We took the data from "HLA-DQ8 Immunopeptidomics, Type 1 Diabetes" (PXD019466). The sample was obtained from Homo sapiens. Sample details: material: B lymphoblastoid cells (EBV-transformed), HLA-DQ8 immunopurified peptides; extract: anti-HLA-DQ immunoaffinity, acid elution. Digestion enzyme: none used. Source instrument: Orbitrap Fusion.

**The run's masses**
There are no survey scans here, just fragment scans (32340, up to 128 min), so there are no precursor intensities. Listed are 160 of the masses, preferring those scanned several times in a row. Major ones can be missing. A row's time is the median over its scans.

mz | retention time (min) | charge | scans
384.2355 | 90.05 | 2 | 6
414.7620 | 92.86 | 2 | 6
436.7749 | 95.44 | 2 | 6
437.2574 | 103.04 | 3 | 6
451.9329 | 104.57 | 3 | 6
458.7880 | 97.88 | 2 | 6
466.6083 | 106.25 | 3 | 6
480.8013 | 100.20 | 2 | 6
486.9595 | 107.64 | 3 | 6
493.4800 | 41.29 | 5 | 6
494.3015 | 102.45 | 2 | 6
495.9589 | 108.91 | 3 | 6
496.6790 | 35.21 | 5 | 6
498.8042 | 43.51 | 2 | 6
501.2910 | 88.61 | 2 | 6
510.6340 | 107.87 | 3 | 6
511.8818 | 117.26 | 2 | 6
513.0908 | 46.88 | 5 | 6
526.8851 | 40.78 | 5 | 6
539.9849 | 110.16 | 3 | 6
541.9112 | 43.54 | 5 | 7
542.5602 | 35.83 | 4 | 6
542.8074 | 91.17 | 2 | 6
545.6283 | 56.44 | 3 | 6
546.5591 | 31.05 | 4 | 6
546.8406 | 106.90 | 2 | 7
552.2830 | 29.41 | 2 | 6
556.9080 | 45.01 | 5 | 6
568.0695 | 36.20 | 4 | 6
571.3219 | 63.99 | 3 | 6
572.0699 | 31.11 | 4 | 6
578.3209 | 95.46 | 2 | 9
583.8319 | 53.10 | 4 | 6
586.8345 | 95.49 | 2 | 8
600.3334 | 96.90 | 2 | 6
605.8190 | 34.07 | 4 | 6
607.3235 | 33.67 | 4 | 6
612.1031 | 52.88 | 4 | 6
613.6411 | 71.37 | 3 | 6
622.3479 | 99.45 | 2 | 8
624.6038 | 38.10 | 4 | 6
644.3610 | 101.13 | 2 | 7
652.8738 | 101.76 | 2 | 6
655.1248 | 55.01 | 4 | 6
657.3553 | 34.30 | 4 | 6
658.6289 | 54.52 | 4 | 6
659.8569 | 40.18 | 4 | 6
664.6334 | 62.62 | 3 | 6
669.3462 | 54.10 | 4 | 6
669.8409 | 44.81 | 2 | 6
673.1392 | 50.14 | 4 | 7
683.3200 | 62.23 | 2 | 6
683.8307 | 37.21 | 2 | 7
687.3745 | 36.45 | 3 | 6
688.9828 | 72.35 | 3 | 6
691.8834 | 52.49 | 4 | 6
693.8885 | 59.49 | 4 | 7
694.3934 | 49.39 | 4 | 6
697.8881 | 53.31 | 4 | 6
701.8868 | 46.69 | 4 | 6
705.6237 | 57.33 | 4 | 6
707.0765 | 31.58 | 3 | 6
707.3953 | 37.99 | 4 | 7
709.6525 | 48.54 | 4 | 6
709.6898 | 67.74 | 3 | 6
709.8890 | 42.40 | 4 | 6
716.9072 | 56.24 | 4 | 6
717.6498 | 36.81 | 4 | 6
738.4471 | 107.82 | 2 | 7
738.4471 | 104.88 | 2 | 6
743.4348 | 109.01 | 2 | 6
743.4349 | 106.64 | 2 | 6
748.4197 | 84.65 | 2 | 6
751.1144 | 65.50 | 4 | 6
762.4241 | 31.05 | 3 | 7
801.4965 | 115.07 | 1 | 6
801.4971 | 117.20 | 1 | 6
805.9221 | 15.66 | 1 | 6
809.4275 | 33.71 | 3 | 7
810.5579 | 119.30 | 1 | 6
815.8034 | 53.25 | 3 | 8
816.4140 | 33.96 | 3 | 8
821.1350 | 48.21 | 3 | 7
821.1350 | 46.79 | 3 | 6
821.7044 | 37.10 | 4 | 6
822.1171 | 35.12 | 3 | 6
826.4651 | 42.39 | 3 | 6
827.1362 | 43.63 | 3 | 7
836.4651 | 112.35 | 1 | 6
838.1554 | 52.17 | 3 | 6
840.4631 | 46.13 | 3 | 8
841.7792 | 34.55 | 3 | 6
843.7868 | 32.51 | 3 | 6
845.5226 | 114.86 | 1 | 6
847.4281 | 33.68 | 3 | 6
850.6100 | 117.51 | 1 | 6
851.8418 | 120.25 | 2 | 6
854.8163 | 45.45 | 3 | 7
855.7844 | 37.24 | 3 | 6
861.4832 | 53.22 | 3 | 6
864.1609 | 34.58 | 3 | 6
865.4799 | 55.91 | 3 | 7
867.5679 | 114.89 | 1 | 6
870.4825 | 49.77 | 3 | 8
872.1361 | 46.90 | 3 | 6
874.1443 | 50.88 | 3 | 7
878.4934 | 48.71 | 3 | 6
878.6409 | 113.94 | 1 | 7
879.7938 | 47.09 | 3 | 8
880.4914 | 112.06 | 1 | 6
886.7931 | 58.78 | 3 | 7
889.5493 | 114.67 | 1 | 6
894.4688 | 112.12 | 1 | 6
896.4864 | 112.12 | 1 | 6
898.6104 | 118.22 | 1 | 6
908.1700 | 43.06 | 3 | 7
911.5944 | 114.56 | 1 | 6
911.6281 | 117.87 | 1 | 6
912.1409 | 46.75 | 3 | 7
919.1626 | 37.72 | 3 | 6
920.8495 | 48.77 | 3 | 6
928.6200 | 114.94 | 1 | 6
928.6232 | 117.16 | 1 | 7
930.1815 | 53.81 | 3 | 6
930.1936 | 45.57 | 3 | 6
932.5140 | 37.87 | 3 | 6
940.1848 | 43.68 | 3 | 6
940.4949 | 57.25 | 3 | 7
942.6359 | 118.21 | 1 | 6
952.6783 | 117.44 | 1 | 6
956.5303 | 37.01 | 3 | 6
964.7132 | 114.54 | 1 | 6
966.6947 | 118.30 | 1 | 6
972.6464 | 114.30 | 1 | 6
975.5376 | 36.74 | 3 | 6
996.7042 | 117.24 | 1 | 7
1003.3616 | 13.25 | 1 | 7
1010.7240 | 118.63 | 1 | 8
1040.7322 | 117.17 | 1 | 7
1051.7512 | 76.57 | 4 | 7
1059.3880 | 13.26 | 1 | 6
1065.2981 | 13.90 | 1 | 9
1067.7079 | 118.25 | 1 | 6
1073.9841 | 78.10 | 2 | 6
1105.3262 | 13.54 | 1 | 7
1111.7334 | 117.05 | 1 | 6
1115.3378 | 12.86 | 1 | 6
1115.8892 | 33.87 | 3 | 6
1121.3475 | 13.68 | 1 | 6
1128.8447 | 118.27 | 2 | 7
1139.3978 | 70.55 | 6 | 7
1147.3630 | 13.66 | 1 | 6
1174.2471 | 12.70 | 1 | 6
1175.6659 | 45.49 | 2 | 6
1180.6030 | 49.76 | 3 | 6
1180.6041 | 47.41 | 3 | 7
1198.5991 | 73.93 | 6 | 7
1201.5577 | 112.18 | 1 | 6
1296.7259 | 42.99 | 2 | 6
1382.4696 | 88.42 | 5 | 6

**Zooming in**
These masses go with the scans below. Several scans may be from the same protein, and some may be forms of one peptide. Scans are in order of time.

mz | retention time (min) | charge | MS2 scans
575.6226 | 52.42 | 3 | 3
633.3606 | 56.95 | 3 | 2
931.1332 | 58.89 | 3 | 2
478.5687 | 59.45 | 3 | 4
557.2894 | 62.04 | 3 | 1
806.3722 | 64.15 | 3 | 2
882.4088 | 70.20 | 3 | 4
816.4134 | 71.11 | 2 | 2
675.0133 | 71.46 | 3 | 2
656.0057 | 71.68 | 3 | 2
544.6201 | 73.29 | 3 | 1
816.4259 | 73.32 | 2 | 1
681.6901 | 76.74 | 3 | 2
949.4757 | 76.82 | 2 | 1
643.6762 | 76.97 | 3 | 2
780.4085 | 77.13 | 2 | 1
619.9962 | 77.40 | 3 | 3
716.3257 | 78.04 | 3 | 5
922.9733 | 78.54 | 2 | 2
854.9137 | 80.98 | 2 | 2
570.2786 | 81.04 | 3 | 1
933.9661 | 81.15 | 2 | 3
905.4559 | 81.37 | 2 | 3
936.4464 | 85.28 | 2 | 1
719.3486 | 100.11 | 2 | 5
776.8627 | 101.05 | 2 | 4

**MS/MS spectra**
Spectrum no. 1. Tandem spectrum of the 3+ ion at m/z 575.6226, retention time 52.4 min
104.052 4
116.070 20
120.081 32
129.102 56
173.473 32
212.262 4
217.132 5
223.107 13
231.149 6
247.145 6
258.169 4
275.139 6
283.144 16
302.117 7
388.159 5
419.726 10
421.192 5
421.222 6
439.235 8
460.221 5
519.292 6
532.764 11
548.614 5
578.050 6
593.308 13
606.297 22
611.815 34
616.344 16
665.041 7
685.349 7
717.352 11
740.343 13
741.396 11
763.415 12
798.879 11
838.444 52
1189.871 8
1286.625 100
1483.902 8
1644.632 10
Interpreted peaks: y2 +FG = 223.107, y6 = 741.396, y7 +P = 838.444, y7^2 = 419.726, y11 = 1286.625, y12^2 +F = 717.352, y13^2 +Y = 798.879, b3 +KYF = 439.235, b5 +PG = 593.308, b6 +M[Oxidation] = 740.343, y12-CH4SO^2 = 685.349, b2-NH3 = 275.139, b3-H2O = 421.222, internal-PGM[Oxidation] = 302.117, internal-FKDK = 519.292, internal-PFKDK = 616.344, internal-PFKDKF = 763.415, imm. M = 104.052, imm. F = 120.081
Proposed sequence: KYFPGM[Oxidation]FPFKDKFG, confident
Protein: Scavenger receptor class B member 1 (SCARB1, Q8WTV0)

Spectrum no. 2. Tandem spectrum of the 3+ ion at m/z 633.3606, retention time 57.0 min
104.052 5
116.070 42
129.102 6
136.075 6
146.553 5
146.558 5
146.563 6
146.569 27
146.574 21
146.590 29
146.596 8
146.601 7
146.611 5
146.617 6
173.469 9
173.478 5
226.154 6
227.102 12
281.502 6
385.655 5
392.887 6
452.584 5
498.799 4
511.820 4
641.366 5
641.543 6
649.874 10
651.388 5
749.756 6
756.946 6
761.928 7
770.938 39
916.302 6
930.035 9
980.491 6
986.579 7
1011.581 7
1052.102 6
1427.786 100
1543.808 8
Interpreted peaks: y1 +P = 116.070, b2 +KP = 226.154, b9^2 = 511.820, b11^2 +FE = 649.874, b12 +E = 1427.786, b13^2 +I = 770.938, y2-H2O = 227.102, b11-NH3^2 = 641.366, b13-H2O^2 = 761.928
Proposed sequence: KPKKENIIAFEEIIEP, probable
Protein: Solute carrier family 12 member 2 (SLC12A2, P55011)

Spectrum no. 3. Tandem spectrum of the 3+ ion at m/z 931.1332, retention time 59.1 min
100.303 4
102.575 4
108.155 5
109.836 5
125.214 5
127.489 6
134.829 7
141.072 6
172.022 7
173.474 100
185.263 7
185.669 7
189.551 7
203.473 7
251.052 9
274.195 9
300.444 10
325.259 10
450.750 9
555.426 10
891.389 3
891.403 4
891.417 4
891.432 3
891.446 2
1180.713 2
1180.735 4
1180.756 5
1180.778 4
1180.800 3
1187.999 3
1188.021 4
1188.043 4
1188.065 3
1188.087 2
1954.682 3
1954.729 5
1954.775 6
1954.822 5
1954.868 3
Interpreted peaks: nothing assigned
Proposed sequence: no peptide assigned

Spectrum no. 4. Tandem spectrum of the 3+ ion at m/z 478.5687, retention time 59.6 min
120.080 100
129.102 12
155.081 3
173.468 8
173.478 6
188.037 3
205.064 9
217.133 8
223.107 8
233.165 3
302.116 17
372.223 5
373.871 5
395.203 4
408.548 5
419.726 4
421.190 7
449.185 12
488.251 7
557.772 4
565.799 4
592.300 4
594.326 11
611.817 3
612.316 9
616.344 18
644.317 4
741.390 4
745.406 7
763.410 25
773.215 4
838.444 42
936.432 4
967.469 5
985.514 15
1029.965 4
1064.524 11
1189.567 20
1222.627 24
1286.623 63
Compared with scan 1, the neutral mass is about 291.16 Da lighter. Recurring here: that scan's y2, y6, y7, y7^2 and y11. Moved by the same mass: that scan's b6 to 449.185 (b4 here).
Interpreted peaks: y2 +FG = 223.107, y5 +KDK = 594.326, y6 +F = 741.390, y7 +P = 838.444, y7^2 = 419.726, y8 +F = 985.514, y10 +GM[Oxidation] = 1189.567, y11 +P = 1286.623, b4 = 449.185, y9-H2O^2 = 557.772, y11-CH4SO = 1222.627, a2 = 217.133, a4 = 421.190, internal-PG = 155.081, internal-GM[Oxidation] = 205.064, internal-PGM[Oxidation] = 302.116, internal-KDK = 372.223, internal-PFKD = 488.251, internal-PFKDK = 616.344, internal-PFKDKF = 763.410, imm. F = 120.080
Proposed sequence: FPGM[Oxidation]FPFKDKFG, confident
Protein: Scavenger receptor class B member 1 (SCARB1, Q8WTV0)

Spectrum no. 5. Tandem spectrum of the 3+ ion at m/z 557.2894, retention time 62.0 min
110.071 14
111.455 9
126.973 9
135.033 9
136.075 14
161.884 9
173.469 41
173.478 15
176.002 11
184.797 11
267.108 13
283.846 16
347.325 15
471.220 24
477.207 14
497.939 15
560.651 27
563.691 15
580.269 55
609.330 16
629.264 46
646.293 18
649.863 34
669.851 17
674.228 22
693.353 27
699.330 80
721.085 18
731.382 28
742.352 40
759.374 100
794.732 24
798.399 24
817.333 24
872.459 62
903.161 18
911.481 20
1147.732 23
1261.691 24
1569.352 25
Interpreted peaks: y4 = 471.220, y6 +VE = 699.330, y7 +V = 798.399, y8 +I = 911.481, b5 = 646.293, b6 +I = 759.374, b7 +I = 872.459, b5-NH3 = 629.264, b6-NH3 = 742.352, a6 = 731.382, internal-EH = 267.108, imm. H = 110.071, imm. Y = 136.075
Proposed sequence: NPDRYIIVVEHDLS, probable
Protein: ATP-binding cassette sub-family E member 1 (ABCE1, P61221)

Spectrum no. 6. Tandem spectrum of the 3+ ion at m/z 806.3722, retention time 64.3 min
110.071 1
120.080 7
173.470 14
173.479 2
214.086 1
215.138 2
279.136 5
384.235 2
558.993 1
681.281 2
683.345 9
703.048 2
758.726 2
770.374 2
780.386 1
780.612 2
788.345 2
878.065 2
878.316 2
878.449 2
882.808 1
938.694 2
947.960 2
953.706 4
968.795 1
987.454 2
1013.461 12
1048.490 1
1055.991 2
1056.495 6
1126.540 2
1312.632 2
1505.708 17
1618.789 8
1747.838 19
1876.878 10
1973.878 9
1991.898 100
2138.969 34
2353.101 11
Interpreted peaks: y2 +M[Oxidation]L = 279.136, b3 +RNL = 384.235, b6 +PSD = 683.345, b7 +S = 770.374, b9 +QD = 1013.461, b10 +L = 1126.540, b14 = 1505.708, b15 +L = 1618.789, b16 +E = 1747.838, b17 +E = 1876.878, b18 +D = 1991.898, b19 +F = 2138.969, y2-CH4SO = 215.138, b18-H2O = 1973.878, b18-H2O^2 = 987.454, imm. H = 110.071, imm. F = 120.080
Proposed sequence: RNLPSDSQDLGQHGLEEDFM[Oxidation]L, confident
Protein: Serglycin (SRGN, P10124)

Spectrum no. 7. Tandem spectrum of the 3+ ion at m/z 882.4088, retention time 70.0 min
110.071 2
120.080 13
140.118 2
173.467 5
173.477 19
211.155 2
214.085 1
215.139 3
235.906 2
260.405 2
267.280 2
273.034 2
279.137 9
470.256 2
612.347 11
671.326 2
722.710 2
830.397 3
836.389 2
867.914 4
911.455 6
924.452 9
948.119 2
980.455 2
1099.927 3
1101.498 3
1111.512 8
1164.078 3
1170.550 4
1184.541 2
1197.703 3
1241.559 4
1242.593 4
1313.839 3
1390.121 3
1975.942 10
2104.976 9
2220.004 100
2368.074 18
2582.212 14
Compared with scan 6, this peptide measures about 228.11 Da heavier. Shared peaks include scan 6's y2. Shifted by that mass: that scan's b3 to 612.347 (b5 here), b6 to 911.455 (b8 here), b9 to 1241.559 (b11 here), b16 to 1975.942 (b18 here), b17 to 2104.976 (b19 here).
Interpreted peaks: y2 +M[Oxidation]L = 279.137, b5 = 612.347, b8 +PSD = 911.455, b11 +SQD = 1241.559, b18 = 1975.942, b19 +E = 2104.976, b20 +D = 2220.004, y2-CH4SO = 215.139, b15-NH3^2 = 830.397, b20-H2O^2 = 1101.498, imm. H = 110.071, imm. F = 120.080
Proposed sequence: LDRNLPSDSQDLGQHGLEEDFM[Oxidation]L, probable
Protein: Serglycin (SRGN, P10124)

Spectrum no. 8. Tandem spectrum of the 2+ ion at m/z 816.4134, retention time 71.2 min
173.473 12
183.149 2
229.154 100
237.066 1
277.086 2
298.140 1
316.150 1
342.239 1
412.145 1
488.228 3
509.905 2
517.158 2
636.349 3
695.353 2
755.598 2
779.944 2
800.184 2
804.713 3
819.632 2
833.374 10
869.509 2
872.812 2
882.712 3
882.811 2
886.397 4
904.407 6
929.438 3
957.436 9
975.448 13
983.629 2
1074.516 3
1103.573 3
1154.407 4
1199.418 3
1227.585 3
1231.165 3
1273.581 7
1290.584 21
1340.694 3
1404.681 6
Interpreted peaks: y2 +PL = 229.154, y3 +I = 342.239, b7 = 833.374, b8 +A = 904.407, b9 +A = 975.448, b9^2 = 488.228, b10 +V = 1074.516, b12 +TD = 1290.584, b4-H2O = 517.158, b8-H2O = 886.397, b9-H2O = 957.436, b12-NH3 = 1273.581, internal-EM[Oxidation] = 277.086, internal-VTD-H2O = 298.140, internal-VTD = 316.150
Proposed sequence: EEEM[Oxidation]KGIAAVTDIPL, probable
Protein: Acid ceramidase (ASAH1, Q13510)

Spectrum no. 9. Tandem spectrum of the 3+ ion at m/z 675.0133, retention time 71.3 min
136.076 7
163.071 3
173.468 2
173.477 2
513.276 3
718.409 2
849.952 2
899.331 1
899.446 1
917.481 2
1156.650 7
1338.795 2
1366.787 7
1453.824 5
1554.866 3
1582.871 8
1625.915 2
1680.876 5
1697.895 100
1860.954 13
Interpreted peaks: y2 +SG = 163.071, b4 = 513.276, b9 = 1156.650, b11 +PL = 1366.787, b12 +S = 1453.824, b13 +E = 1582.871, b14 +D = 1697.895, b15 +Y = 1860.954, b12-H2O^2 = 718.409, b14-NH3 = 1680.876, a11 = 1338.795, a13 = 1554.866, imm. Y = 136.076
Proposed sequence: RIQDLNRIFPLSEDYSG, probable
Protein: Serglycin (SRGN, P10124)

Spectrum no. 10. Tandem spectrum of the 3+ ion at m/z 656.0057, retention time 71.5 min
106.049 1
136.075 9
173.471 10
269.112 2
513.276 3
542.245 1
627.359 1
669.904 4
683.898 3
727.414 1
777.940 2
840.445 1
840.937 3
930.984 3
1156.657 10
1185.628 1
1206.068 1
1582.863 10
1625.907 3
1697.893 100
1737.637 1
Against scan 9, this peptide measures about 57.02 Da lighter. The peaks in common include scan 9's b4, b9, b13 and b14. Moved by the same mass: scan 9's y2 to 106.049 (y1 here).
Interpreted peaks: y1 +S = 106.049, y2 +Y = 269.112, b4 = 513.276, b9 = 1156.657, b10^2 +P = 627.359, b11^2 +L = 683.898, b12^2 +S = 727.414, b13 +E = 1582.863, b14 +D = 1697.893, b15^2 +Y = 930.984, b14-H2O^2 = 840.445, b14-NH3^2 = 840.937, internal-PLSED = 542.245, imm. Y = 136.075
Proposed sequence: RIQDLNRIFPLSEDYS, confident
Protein: Serglycin (SRGN, P10124)

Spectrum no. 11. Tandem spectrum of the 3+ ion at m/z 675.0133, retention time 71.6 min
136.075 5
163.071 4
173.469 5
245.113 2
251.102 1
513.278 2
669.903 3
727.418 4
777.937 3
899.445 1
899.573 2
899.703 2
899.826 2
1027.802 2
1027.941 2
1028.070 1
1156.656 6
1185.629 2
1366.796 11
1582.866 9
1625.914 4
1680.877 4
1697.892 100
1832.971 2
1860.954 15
Same precursor as scan 9 and at about the same time. Recurring here: that scan's b4, b9, b11, b13, b14, b15 and y2.
Interpreted peaks: y2 +SG = 163.071, b4 = 513.278, b9 = 1156.656, b11 +PL = 1366.796, b12^2 +S = 727.418, b13 +E = 1582.866, b14 +D = 1697.892, b15 +Y = 1860.954, b14-NH3 = 1680.877, a15 = 1832.971, internal-YS = 251.102, imm. Y = 136.075
Proposed sequence: RIQDLNRIFPLSEDYSG, probable
Protein: Serglycin (SRGN, P10124)

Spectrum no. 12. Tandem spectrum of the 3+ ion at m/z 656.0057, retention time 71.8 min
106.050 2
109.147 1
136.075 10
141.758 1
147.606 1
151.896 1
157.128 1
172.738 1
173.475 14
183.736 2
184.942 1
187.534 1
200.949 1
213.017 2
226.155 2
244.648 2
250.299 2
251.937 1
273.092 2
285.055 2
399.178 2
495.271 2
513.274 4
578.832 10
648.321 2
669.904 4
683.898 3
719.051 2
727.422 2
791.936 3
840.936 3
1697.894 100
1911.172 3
Same precursor as scan 10 and at about the same time. The peaks in common include scan 10's b4, b11^2, b12^2, b14 and y1.
Interpreted peaks: y1 +S = 106.050, b4 = 513.274, b9^2 = 578.832, b11^2 +PL = 683.898, b12^2 +S = 727.422, b13^2 +E = 791.936, b14 +D = 1697.894, b4-H2O = 495.271, b14-NH3^2 = 840.936, imm. Y = 136.075
Proposed sequence: RIQDLNRIFPLSEDYS, probable
Protein: Serglycin (SRGN, P10124)

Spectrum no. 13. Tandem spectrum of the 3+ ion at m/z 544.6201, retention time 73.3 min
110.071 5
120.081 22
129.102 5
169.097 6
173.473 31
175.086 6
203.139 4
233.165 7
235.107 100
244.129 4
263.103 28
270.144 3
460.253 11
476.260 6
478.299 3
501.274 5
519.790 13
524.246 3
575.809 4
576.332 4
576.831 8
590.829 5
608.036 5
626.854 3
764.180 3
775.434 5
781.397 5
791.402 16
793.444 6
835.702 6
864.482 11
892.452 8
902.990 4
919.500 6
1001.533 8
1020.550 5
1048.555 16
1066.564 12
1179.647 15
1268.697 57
Interpreted peaks: y2 +LA = 203.139, y4 +KF = 478.299, y7 +SLD = 793.444, y8 +A = 864.482, y9 +H = 1001.533, y9^2 = 501.274, y12 +PAV = 1268.697, b2 +DF = 263.103, y7-H2O = 775.434, a2 = 235.107, internal-PA = 169.097, internal-DK = 244.129, internal-TPA = 270.144, internal-PAVHA = 476.260, imm. H = 110.071, imm. F = 120.081
Proposed sequence: DFTPAVHASLDKFLA, confident
Protein: Hemoglobin subunit alpha (HBA, P01966, Bos taurus) (or a close relative), a common contaminant

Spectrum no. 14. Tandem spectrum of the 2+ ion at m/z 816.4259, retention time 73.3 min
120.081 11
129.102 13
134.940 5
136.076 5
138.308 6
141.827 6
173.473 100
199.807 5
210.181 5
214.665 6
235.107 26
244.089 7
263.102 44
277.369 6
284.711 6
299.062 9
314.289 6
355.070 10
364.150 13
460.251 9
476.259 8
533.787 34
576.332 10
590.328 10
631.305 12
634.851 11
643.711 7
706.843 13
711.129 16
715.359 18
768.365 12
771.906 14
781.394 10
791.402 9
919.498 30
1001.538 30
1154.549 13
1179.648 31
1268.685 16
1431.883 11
Same neutral mass as scan 13, at another charge and at about the same time. The peaks in common include scan 13's b2, y9 and y12.
Interpreted peaks: y9 = 1001.538, y12 +PAV = 1268.685, y12^2 = 634.851, b2 +DF = 263.102, b3 +T = 364.150, b6 +PAV = 631.305, b7 +H = 768.365, b11 = 1154.549, b13^2 +KF = 715.359, b14^2 +L = 771.906, b13-NH3^2 = 706.843, a2 = 235.107, internal-PAVHA = 476.259, imm. F = 120.081
Proposed sequence: DFTPAVHASLDKFLA, confident
Protein: Hemoglobin subunit alpha (HBA, P01966, Bos taurus) (or a close relative), a common contaminant

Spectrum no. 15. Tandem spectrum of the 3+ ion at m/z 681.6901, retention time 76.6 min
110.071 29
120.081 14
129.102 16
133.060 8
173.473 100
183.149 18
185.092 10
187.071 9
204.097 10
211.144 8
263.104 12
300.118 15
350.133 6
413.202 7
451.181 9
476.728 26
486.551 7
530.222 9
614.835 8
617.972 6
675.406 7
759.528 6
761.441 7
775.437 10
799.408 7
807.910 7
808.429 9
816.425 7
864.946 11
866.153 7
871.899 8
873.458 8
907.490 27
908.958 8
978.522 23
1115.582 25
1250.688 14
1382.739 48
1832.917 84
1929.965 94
Interpreted peaks: y1 +N = 133.060, y2 +A = 204.097, y8 = 907.490, y9 +A = 978.522, y10 +H = 1115.582, y13 +PAV = 1382.739, y17 = 1832.917, y18 +P = 1929.965, b2 +LP = 211.144, b4 +SD = 413.202, y2-NH3 = 187.071, a2 = 183.149, internal-PS = 185.092, internal-DF = 263.104, internal-PSD = 300.118, internal-SDF = 350.133, internal-SDFT = 451.181, imm. H = 110.071, imm. F = 120.081
Proposed sequence: LPSDFTPAVHASLDKFLAN, confident
Protein: Hemoglobin subunit alpha (HBA, P01966, Bos taurus) (or a close relative), a common contaminant

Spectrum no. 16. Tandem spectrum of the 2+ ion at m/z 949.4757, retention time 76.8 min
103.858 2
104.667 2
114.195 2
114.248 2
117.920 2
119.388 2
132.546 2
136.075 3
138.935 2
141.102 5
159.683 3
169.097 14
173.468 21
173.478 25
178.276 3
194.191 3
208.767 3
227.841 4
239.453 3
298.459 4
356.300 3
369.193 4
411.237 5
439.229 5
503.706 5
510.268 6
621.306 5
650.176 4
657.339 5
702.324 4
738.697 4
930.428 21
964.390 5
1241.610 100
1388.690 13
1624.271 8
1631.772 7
Interpreted peaks: y5 = 702.324, y7 +VE = 930.428, y10 +PTI = 1241.610, y10^2 = 621.306, y11 +F = 1388.690, b2 +AP = 169.097, b6 = 439.229, b7 +A = 510.268, b8 +F = 657.339, a2 = 141.102, a6 = 411.237
Proposed sequence: APVGGGAFPTIVEREPWD, probable
Protein: Protein disulfide-isomerase A6 (PDIA6, Q15084)

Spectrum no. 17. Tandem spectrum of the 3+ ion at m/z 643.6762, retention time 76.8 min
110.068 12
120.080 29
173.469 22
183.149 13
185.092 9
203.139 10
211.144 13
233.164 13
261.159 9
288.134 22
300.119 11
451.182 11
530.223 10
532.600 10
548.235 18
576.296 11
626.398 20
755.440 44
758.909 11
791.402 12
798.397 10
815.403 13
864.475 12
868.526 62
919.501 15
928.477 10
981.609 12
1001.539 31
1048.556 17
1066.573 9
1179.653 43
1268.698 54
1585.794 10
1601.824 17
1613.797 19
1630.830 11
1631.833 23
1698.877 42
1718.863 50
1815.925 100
Compared with scan 15, this peptide measures about 114.04 Da lighter. Recurring here: scan 15's b2. Moved by the same mass: scan 15's y9 to 864.475 (y8 here), y10 to 1001.539 (y9 here), y13 to 1268.698 (y12 here), y17 to 1718.863 (y16 here), y18 to 1815.925 (y17 here).
Interpreted peaks: y2 +LA = 203.139, y8 = 864.475, y9 +H = 1001.539, y12 +PAV = 1268.698, y14^2 +FT = 758.909, y15 +D = 1631.833, y16 +S = 1718.863, y17 +P = 1815.925, b2 +LP = 211.144, b9 = 928.477, y5-NH3 = 576.296, a2 = 183.149, internal-PS = 185.092, internal-FL-CO = 233.164, internal-FL = 261.159, internal-PSD = 300.119, internal-SDFT = 451.182, internal-PSDFT = 548.235, imm. F = 120.080
Proposed sequence: LPSDFTPAVHASLDKFLA, probable
Protein: Hemoglobin subunit alpha (HBA, P01966, Bos taurus) (or a close relative), a common contaminant

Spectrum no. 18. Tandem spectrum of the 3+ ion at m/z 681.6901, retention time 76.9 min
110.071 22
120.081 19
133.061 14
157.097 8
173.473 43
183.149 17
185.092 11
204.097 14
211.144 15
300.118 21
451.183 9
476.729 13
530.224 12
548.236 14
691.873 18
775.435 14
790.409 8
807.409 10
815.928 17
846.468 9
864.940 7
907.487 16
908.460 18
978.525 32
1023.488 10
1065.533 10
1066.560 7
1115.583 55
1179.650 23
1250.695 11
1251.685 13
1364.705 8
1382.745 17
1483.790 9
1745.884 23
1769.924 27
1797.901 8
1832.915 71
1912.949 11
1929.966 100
Same precursor as scan 15 and at about the same time. Recurring here: that scan's y1, y2, y8, y9, y10, y13, y17 and y18.
Interpreted peaks: y1 +N = 133.061, y2 +A = 204.097, y8 = 907.487, y9 +A = 978.525, y10 +H = 1115.583, y13 +PAV = 1382.745, y13^2 = 691.873, y14 +T = 1483.790, y15^2 +F = 815.928, y16 +D = 1745.884, y17 +S = 1832.915, y18 +P = 1929.966, b2 +LP = 211.144, b10 = 1065.533, b15^2 = 790.409, y16-NH3^2 = 864.940, y18-NH3 = 1912.949, a2 = 183.149, internal-PS-CO = 157.097, internal-PS = 185.092, internal-PSD = 300.118, internal-SDFT = 451.183, internal-PSDFT = 548.236, imm. H = 110.071, imm. F = 120.081
Proposed sequence: LPSDFTPAVHASLDKFLAN, confident
Protein: Hemoglobin subunit alpha (HBA, P01966, Bos taurus) (or a close relative), a common contaminant

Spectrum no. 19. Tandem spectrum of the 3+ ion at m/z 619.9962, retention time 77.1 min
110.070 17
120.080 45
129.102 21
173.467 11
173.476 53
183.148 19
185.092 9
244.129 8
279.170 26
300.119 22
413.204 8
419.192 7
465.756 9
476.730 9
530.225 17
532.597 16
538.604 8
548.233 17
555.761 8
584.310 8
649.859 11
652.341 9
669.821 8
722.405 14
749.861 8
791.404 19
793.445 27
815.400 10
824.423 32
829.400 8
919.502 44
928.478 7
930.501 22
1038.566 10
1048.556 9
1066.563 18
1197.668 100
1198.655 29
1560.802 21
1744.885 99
Relative to scan 17, this peptide measures about 71.04 Da lighter. Recurring here: that scan's b9. Shifted by that mass: scan 17's y8 to 793.445 (y7 here), y9 to 930.501 (y8 here), y12 to 1197.668 (y11 here), y15 to 1560.802 (y14 here), y17 to 1744.885 (y16 here).
Interpreted peaks: y2 +FL = 279.170, y6 = 722.405, y7 +A = 793.445, y8 +H = 930.501, y8^2 = 465.756, y11 +PAV = 1197.668, y12^2 +T = 649.859, y14 +DF = 1560.802, y15^2 +S = 824.423, y16 +P = 1744.885, b4 = 413.204, b8 = 829.400, b9 +V = 928.478, a2 = 183.148, internal-PS = 185.092, internal-DK = 244.129, internal-PSD = 300.119, internal-PSDFT = 548.233, imm. H = 110.070, imm. F = 120.080
Proposed sequence: LPSDFTPAVHASLDKFL, confident
Protein: Hemoglobin subunit alpha (HBA, P01966, Bos taurus) (or a close relative), a common contaminant

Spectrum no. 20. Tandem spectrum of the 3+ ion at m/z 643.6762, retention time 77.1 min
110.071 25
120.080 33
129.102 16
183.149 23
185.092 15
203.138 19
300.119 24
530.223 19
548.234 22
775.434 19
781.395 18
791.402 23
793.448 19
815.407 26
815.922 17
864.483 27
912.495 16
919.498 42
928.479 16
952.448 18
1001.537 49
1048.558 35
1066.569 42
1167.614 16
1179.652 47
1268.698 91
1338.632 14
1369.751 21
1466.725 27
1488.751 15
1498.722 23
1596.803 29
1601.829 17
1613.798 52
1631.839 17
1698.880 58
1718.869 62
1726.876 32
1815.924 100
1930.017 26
Same precursor as scan 17 and at about the same time. Recurring here: that scan's b9, y2, y8, y9, y12, y15, y16 and y17.
Interpreted peaks: y2 +LA = 203.138, y7 = 793.448, y8 +A = 864.483, y9 +H = 1001.537, y12 +PAV = 1268.698, y13 +T = 1369.751, y15 +DF = 1631.839, y16 +S = 1718.869, y17 +P = 1815.924, b9 = 928.479, b16 = 1726.876, y7-H2O = 775.434, b15-H2O^2 = 781.395, a2 = 183.149, a16 = 1698.880, internal-PS = 185.092, internal-PSD = 300.119, internal-PSDFT = 548.234, imm. H = 110.071, imm. F = 120.080
Proposed sequence: LPSDFTPAVHASLDKFLA, confident
Protein: Hemoglobin subunit alpha (HBA, P01966, Bos taurus) (or a close relative), a common contaminant

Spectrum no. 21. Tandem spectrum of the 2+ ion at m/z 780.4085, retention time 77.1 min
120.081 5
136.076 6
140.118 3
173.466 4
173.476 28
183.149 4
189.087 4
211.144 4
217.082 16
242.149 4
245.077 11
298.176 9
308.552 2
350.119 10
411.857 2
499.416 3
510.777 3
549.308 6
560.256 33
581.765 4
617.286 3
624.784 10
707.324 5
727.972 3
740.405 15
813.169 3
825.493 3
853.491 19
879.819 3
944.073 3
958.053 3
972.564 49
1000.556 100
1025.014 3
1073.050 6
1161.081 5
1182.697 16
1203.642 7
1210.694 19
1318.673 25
Interpreted peaks: y3 +SED = 350.119, y5 +PL = 560.256, y6 +F = 707.324, y10 = 1203.642, y11 +D = 1318.673, b2 +IQ = 242.149, b6 = 740.405, b7 +I = 853.491, b8 +F = 1000.556, b9^2 +P = 549.308, b10 +L = 1210.694, y2-H2O = 245.077, a7 = 825.493, a8 = 972.564, a10 = 1182.697, internal-PL-CO = 183.149, internal-SE-CO = 189.087, internal-PL = 211.144, internal-SE = 217.082, internal-PLS = 298.176, imm. F = 120.081
Proposed sequence: IQDLNRIFPLSED, confident
Protein: Serglycin (SRGN, P10124)

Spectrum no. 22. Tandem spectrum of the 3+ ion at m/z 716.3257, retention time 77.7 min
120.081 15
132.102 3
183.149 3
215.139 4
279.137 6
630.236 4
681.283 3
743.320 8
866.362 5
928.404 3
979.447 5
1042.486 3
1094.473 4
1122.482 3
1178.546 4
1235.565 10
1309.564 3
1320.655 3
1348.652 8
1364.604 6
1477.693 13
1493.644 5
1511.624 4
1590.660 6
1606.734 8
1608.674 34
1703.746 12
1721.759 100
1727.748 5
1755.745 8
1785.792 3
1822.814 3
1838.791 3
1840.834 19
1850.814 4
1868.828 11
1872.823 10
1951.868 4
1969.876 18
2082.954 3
Compared with scan 6, this peptide measures about 270.14 Da lighter. Shared peaks include scan 6's y2. Shifted by that mass: scan 6's b9 to 743.320 (b7 here), b14 to 1235.565 (b12 here), b15 to 1348.652 (b13 here), b16 to 1477.693 (b14 here), b17 to 1606.734 (b15 here).
Interpreted peaks: y1 +L = 132.102, y2 +M[Oxidation] = 279.137, b7 = 743.320, b11 = 1178.546, b12 +G = 1235.565, b13 +L = 1348.652, b14 +E = 1477.693, b15 +E = 1606.734, b16 +D = 1721.759, b17 +F = 1868.828, y2-CH4SO = 215.139, y9-CH4SO = 1042.486, y16-CH4SO = 1785.792, y17-CH4SO = 1872.823, y18-CH4SO = 1969.876, b16-H2O = 1703.746, b17-H2O = 1850.814, b18-CH4SO = 1951.868, a2 = 183.149, a13 = 1320.655, a17 = 1840.834, internal-PSDSQD = 630.236, imm. F = 120.081
Proposed sequence: LPSDSQDLGQHGLEEDFM[Oxidation]L, confident
Protein: Serglycin (SRGN, P10124)

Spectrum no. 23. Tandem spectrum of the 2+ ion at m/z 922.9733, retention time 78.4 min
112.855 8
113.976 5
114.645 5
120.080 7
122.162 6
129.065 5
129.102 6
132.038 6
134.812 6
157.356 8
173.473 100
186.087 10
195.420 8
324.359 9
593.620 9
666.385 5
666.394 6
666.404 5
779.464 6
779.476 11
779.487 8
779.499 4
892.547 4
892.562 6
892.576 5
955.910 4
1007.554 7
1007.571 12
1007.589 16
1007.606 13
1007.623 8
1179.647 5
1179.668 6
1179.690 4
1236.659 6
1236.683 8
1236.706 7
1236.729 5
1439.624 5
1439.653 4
Interpreted peaks: b6 = 666.394, b7 +I = 779.476, b8 +L = 892.562, b9 +D = 1007.589, b11 +TA = 1179.668, b12 +G = 1236.706, imm. F = 120.080
Proposed sequence: IPARLDILDTAGQEEFG, probable
Protein: Ras-related protein R-Ras (RRAS, P10301)

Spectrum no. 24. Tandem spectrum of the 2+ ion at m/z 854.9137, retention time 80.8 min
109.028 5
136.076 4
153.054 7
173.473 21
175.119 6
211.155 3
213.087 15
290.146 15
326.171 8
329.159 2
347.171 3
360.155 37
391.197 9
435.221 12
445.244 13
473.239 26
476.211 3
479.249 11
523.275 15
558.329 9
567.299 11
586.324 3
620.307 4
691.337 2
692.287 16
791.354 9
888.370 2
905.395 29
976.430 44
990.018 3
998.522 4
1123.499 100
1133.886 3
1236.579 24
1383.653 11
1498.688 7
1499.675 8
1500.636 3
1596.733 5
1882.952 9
Interpreted peaks: y1 +R = 175.119, y2 +D = 290.146, y4 +AD = 476.211, y6 +SE = 692.287, y7 +V = 791.354, y8 +N = 905.395, y9 +A = 976.430, y10 +F = 1123.499, y11 +I = 1236.579, y12 +F = 1383.653, y13 +D = 1498.688, b3 +IPD = 326.171, b4 +F = 473.239, b5 +I = 586.324, y8-NH3 = 888.370, a4 = 445.244, a5 = 558.329, internal-PD = 213.087, internal-PDF = 360.155, internal-PDFIF = 620.307
Proposed sequence: IPDFIFANVSEADDR, confident
Protein: C-X-C chemokine receptor type 4 (CXCR4, P61073)

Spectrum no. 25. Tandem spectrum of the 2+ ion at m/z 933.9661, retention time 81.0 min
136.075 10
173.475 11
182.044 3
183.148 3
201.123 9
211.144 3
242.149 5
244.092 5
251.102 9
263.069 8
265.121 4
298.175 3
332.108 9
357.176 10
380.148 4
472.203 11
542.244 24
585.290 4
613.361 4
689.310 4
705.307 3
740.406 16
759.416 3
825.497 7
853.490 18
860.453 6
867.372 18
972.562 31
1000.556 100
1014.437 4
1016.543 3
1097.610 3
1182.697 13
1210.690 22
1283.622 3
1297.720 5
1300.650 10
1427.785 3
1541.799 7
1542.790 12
Relative to scan 9, the neutral mass is about 156.10 Da lighter. Shifted by that mass: scan 9's b4 to 357.176 (b3 here), b9 to 1000.556 (b8 here), b11 to 1210.690 (b10 here), b12 to 1297.720 (b11 here), b14 to 1541.799 (b13 here).
Interpreted peaks: y8 = 867.372, y9 +F = 1014.437, y11 +RI = 1283.622, b2 +IQ = 242.149, b3 +D = 357.176, b6 +LNR = 740.406, b7 +I = 853.490, b8 +F = 1000.556, b9 +P = 1097.610, b10 +L = 1210.690, b11 +S = 1297.720, b13 +ED = 1541.799, a7 = 825.497, a8 = 972.562, a10 = 1182.697, internal-PL-CO = 183.148, internal-LS = 201.123, internal-PL = 211.144, internal-QD = 244.092, internal-YS = 251.102, internal-PLS = 298.175, internal-SED = 332.108, internal-PLSED = 542.244, internal-PLSEDY = 705.307, imm. Y = 136.075, b13 M+1 = 1542.790
Proposed sequence: IQDLNRIFPLSEDYSG, confident
Protein: Serglycin (SRGN, P10124)

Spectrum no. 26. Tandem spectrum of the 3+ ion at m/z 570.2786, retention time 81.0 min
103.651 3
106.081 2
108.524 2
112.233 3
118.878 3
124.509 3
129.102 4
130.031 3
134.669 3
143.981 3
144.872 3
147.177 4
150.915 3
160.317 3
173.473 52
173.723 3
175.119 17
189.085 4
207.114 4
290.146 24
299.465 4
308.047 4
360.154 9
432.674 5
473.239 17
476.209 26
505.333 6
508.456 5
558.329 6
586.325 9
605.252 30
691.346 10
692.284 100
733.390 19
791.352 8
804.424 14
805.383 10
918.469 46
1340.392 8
Same neutral mass as scan 24, in a different charge state and at about the same time. Shared peaks include scan 24's b4, b5, y1, y2, y4, y6 and y7.
Interpreted peaks: y1 +R = 175.119, y2 +D = 290.146, y4 +AD = 476.209, y5 +E = 605.252, y6 +S = 692.284, y7 +V = 791.352, b4 = 473.239, b5 +I = 586.325, b6 +F = 733.390, b7 +A = 804.424, b8 +N = 918.469, a5 = 558.329, internal-PDF = 360.154, internal-PDFIFA = 691.346
Proposed sequence: IPDFIFANVSEADDR, confident
Protein: C-X-C chemokine receptor type 4 (CXCR4, P61073)

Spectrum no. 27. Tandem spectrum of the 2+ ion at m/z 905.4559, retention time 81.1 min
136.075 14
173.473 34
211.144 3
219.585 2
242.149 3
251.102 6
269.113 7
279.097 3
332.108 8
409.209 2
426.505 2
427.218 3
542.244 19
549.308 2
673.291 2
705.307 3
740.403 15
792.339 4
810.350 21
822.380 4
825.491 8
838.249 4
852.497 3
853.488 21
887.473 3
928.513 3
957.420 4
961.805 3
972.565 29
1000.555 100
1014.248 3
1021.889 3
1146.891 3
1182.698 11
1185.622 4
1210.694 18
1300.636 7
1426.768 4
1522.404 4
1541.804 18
Relative to scan 25, this peptide measures about 57.02 Da lighter. Shared peaks include that scan's b2, b6, b7, b8, b10 and b13. Moved by the same mass: scan 25's y8 to 810.350 (y7 here), y9 to 957.420 (y8 here).
Interpreted peaks: y2 +YS = 269.113, y7 = 810.350, y8 +F = 957.420, b2 +IQ = 242.149, b6 = 740.403, b7 +I = 853.488, b8 +F = 1000.555, b9^2 +P = 549.308, b10 +L = 1210.694, b12 +SE = 1426.768, b13 +D = 1541.804, y2-H2O = 251.102, y7-H2O = 792.339, a7 = 825.491, a8 = 972.565, a10 = 1182.698, internal-PL = 211.144, internal-DY = 279.097, internal-SED = 332.108, internal-PLSE = 427.218, internal-PLSED = 542.244, internal-PLSEDY = 705.307, imm. Y = 136.075
Proposed sequence: IQDLNRIFPLSEDYS, confident
Protein: Serglycin (SRGN, P10124)

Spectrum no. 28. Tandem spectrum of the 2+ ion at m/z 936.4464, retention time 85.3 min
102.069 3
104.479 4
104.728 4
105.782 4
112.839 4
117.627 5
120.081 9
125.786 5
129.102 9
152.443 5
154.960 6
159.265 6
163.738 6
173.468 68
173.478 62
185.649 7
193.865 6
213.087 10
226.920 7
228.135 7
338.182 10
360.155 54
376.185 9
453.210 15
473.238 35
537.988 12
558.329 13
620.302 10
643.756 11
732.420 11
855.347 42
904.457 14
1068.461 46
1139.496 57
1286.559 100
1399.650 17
Compared with scan 26, this peptide measures about 163.06 Da heavier. Shared peaks include scan 26's b4. Moved by the same mass: scan 26's y1 to 338.182 (y2 here), y2 to 453.210 (y3 here), y6 to 855.347 (y7 here).
Interpreted peaks: y2 +RY = 338.182, y3 +D = 453.210, y7 = 855.347, y9 +NV = 1068.461, y10 +A = 1139.496, y11 +F = 1286.559, y12 +I = 1399.650, b4 = 473.238, internal-PD = 213.087, internal-PDF = 360.155, internal-DFI = 376.185, imm. F = 120.081
Proposed sequence: IPDFIFANVSEADDRY, probable
Protein: C-X-C chemokine receptor type 4 (CXCR4, P61073)

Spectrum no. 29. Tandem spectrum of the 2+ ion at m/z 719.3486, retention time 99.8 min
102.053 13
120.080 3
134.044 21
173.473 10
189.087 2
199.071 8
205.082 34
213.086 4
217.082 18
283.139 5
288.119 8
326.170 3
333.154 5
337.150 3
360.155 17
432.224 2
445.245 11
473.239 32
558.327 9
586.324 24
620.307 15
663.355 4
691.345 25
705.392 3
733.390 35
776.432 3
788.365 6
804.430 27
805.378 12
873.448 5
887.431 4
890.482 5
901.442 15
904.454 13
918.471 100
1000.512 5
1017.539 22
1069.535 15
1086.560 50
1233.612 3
Relative to scan 24, the neutral mass is about 271.13 Da lighter. Shared peaks include scan 24's b3, b4 and b5. Shifted by that mass: scan 24's y4 to 205.082 (y2 here).
Interpreted peaks: y1 +D = 134.044, y2 +A = 205.082, b3 +IPD = 326.170, b4 +F = 473.239, b5 +I = 586.324, b6 +F = 733.390, b7 +A = 804.430, b8 +N = 918.471, b9 +V = 1017.539, b11 +SE = 1233.612, b8-NH3 = 901.442, b9-NH3 = 1000.512, b10-H2O = 1086.560, a4 = 445.245, a5 = 558.327, a6 = 705.392, a7 = 776.432, internal-SE-CO = 189.087, internal-SE-H2O = 199.071, internal-PD = 213.086, internal-SE = 217.082, internal-SEA = 288.119, internal-FAN = 333.154, internal-PDF = 360.155, internal-FANV = 432.224, internal-PDFIF = 620.307, internal-PDFIFA = 691.345, imm. F = 120.080
Proposed sequence: IPDFIFANVSEAD, confident
Protein: C-X-C chemokine receptor type 4 (CXCR4, P61073)

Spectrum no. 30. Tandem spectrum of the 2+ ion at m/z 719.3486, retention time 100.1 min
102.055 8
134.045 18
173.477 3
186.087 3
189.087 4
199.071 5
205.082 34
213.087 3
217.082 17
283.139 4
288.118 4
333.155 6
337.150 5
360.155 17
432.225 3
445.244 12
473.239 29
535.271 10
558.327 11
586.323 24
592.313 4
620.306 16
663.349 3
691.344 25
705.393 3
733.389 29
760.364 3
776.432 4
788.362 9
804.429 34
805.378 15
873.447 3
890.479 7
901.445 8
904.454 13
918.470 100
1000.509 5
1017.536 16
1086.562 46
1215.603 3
Same precursor as scan 29 and at about the same time. Recurring here: that scan's b4, b5, b6, b7, b8, b9, y1 and y2.
Interpreted peaks: y1 +D = 134.045, y2 +A = 205.082, b4 = 473.239, b5 +I = 586.323, b6 +F = 733.389, b7 +A = 804.429, b8 +N = 918.470, b9 +V = 1017.536, b8-NH3 = 901.445, b9-NH3 = 1000.509, b10-H2O = 1086.562, b11-H2O = 1215.603, a4 = 445.244, a5 = 558.327, a6 = 705.393, a7 = 776.432, a8 = 890.479, internal-AN = 186.087, internal-SE-CO = 189.087, internal-SE-H2O = 199.071, internal-PD = 213.087, internal-SE = 217.082, internal-SEA = 288.118, internal-FAN = 333.155, internal-PDF = 360.155, internal-FANV = 432.225, internal-PDFIF = 620.306, internal-PDFIFA = 691.344, imm. E = 102.055
Proposed sequence: IPDFIFANVSEAD, confident
Protein: C-X-C chemokine receptor type 4 (CXCR4, P61073)

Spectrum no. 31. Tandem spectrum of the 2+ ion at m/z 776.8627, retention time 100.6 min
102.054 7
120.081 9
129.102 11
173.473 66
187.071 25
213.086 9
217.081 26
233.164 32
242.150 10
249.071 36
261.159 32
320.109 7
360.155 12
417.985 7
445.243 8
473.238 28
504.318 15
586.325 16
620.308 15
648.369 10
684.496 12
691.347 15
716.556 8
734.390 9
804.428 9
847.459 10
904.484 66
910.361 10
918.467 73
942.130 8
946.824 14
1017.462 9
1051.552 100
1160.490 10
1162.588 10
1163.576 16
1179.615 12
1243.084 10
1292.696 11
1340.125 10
Relative to scan 29, this peptide measures about 115.03 Da heavier. Shared peaks include scan 29's b4, b5, b7 and b8. Moved by the same mass: scan 29's y1 to 249.071 (y2 here), y2 to 320.109 (y3 here).
Interpreted peaks: y2 +DD = 249.071, y3 +A = 320.109, b4 = 473.238, b5 +I = 586.325, b7 +FA = 804.428, b8 +N = 918.467, a4 = 445.243, internal-PDF = 360.155, internal-PDFIF = 620.308, internal-PDFIFA = 691.347, imm. E = 102.054, imm. F = 120.081
Proposed sequence: IPDFIFANVSEADD, probable
Protein: C-X-C chemokine receptor type 4 (CXCR4, P61073)

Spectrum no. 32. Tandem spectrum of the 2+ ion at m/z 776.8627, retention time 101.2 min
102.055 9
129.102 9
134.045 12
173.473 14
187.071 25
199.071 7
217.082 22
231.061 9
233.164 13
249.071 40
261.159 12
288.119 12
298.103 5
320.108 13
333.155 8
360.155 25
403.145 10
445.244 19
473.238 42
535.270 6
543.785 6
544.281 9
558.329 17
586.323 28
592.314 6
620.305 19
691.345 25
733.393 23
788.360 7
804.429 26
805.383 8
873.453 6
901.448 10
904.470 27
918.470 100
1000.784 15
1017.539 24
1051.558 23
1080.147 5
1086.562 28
The same precursor as scan 31. Shared peaks include scan 31's b4, b5, b7, b8, y2 and y3.
Interpreted peaks: y1 +D = 134.045, y2 +D = 249.071, y3 +A = 320.108, b4 = 473.238, b5 +I = 586.323, b6 +F = 733.393, b7 +A = 804.429, b8 +N = 918.470, b9 +V = 1017.539, y2-H2O = 231.061, b8-NH3 = 901.448, b10-H2O = 1086.562, a4 = 445.244, a5 = 558.329, internal-AD = 187.071, internal-SE-H2O = 199.071, internal-SE = 217.082, internal-FI-CO = 233.164, internal-FI = 261.159, internal-SEA = 288.119, internal-FAN = 333.155, internal-PDF = 360.155, internal-SEAD = 403.145, internal-PDFIF = 620.305, internal-PDFIFA = 691.345, imm. E = 102.055
Proposed sequence: IPDFIFANVSEADD, confident
Protein: C-X-C chemokine receptor type 4 (CXCR4, P61073)

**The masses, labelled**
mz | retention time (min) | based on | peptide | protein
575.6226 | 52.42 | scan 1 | KYFPGM[Oxidation]FPFKDKFG | SCARB1
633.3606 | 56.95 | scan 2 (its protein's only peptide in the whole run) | KPKKENIIAFEEIIEP | SLC12A2 (rests on one peptide)
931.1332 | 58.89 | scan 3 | unassigned | -
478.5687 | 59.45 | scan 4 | FPGM[Oxidation]FPFKDKFG | SCARB1
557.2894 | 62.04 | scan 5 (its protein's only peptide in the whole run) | NPDRYIIVVEHDLS | ABCE1 (rests on one peptide)
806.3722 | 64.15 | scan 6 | RNLPSDSQDLGQHGLEEDFM[Oxidation]L | SRGN
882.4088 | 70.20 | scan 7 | LDRNLPSDSQDLGQHGLEEDFM[Oxidation]L | SRGN
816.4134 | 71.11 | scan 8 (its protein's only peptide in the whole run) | EEEM[Oxidation]KGIAAVTDIPL | ASAH1 (rests on one peptide)
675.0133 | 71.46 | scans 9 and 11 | RIQDLNRIFPLSEDYSG | SRGN
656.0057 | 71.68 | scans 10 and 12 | RIQDLNRIFPLSEDYS | SRGN
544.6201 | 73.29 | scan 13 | DFTPAVHASLDKFLA | HBA of Bos taurus (or a close relative), a contaminant
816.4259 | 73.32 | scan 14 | DFTPAVHASLDKFLA | HBA of Bos taurus (or a close relative), a contaminant
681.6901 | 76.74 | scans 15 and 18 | LPSDFTPAVHASLDKFLAN | HBA of Bos taurus (or a close relative), a contaminant
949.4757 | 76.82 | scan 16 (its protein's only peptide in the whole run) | APVGGGAFPTIVEREPWD | PDIA6 (rests on one peptide)
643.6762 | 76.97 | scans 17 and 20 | LPSDFTPAVHASLDKFLA | HBA of Bos taurus (or a close relative), a contaminant
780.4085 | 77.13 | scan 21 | IQDLNRIFPLSED | SRGN
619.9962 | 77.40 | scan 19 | LPSDFTPAVHASLDKFL | HBA of Bos taurus (or a close relative), a contaminant
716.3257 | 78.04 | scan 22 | LPSDSQDLGQHGLEEDFM[Oxidation]L | SRGN
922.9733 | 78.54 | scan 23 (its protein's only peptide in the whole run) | IPARLDILDTAGQEEFG | RRAS (rests on one peptide)
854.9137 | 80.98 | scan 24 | IPDFIFANVSEADDR | CXCR4
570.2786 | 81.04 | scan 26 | IPDFIFANVSEADDR | CXCR4
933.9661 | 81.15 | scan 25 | IQDLNRIFPLSEDYSG | SRGN
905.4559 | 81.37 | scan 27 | IQDLNRIFPLSEDYS | SRGN
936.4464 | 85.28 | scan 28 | IPDFIFANVSEADDRY | CXCR4
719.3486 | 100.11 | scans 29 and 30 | IPDFIFANVSEAD | CXCR4
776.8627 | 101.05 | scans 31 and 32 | IPDFIFANVSEADD | CXCR4

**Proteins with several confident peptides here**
- Scans 1 and 4: 2 peptides of Scavenger receptor class B member 1 (SCARB1, Q8WTV0). These scans cover residues 193-206 of its 552 residues.
- Scans 6, 7, 9, 10, 11, 12, 21, 22, 25 and 27: 8 peptides of Serglycin (SRGN, P10124). These scans cover residues 79-95 and 136-158 of its 158 residues.
- Scans 13, 14, 15, 17, 18, 19 and 20: 4 peptides of Hemoglobin subunit alpha (HBA, P01966, Bos taurus), a common contaminant. These scans cover residues 114-132 of its 142 residues.
- Scans 24, 26, 28, 29, 30, 31 and 32: 4 peptides of C-X-C chemokine receptor type 4 (CXCR4, P61073). These scans cover residues 169-184 of its 352 residues.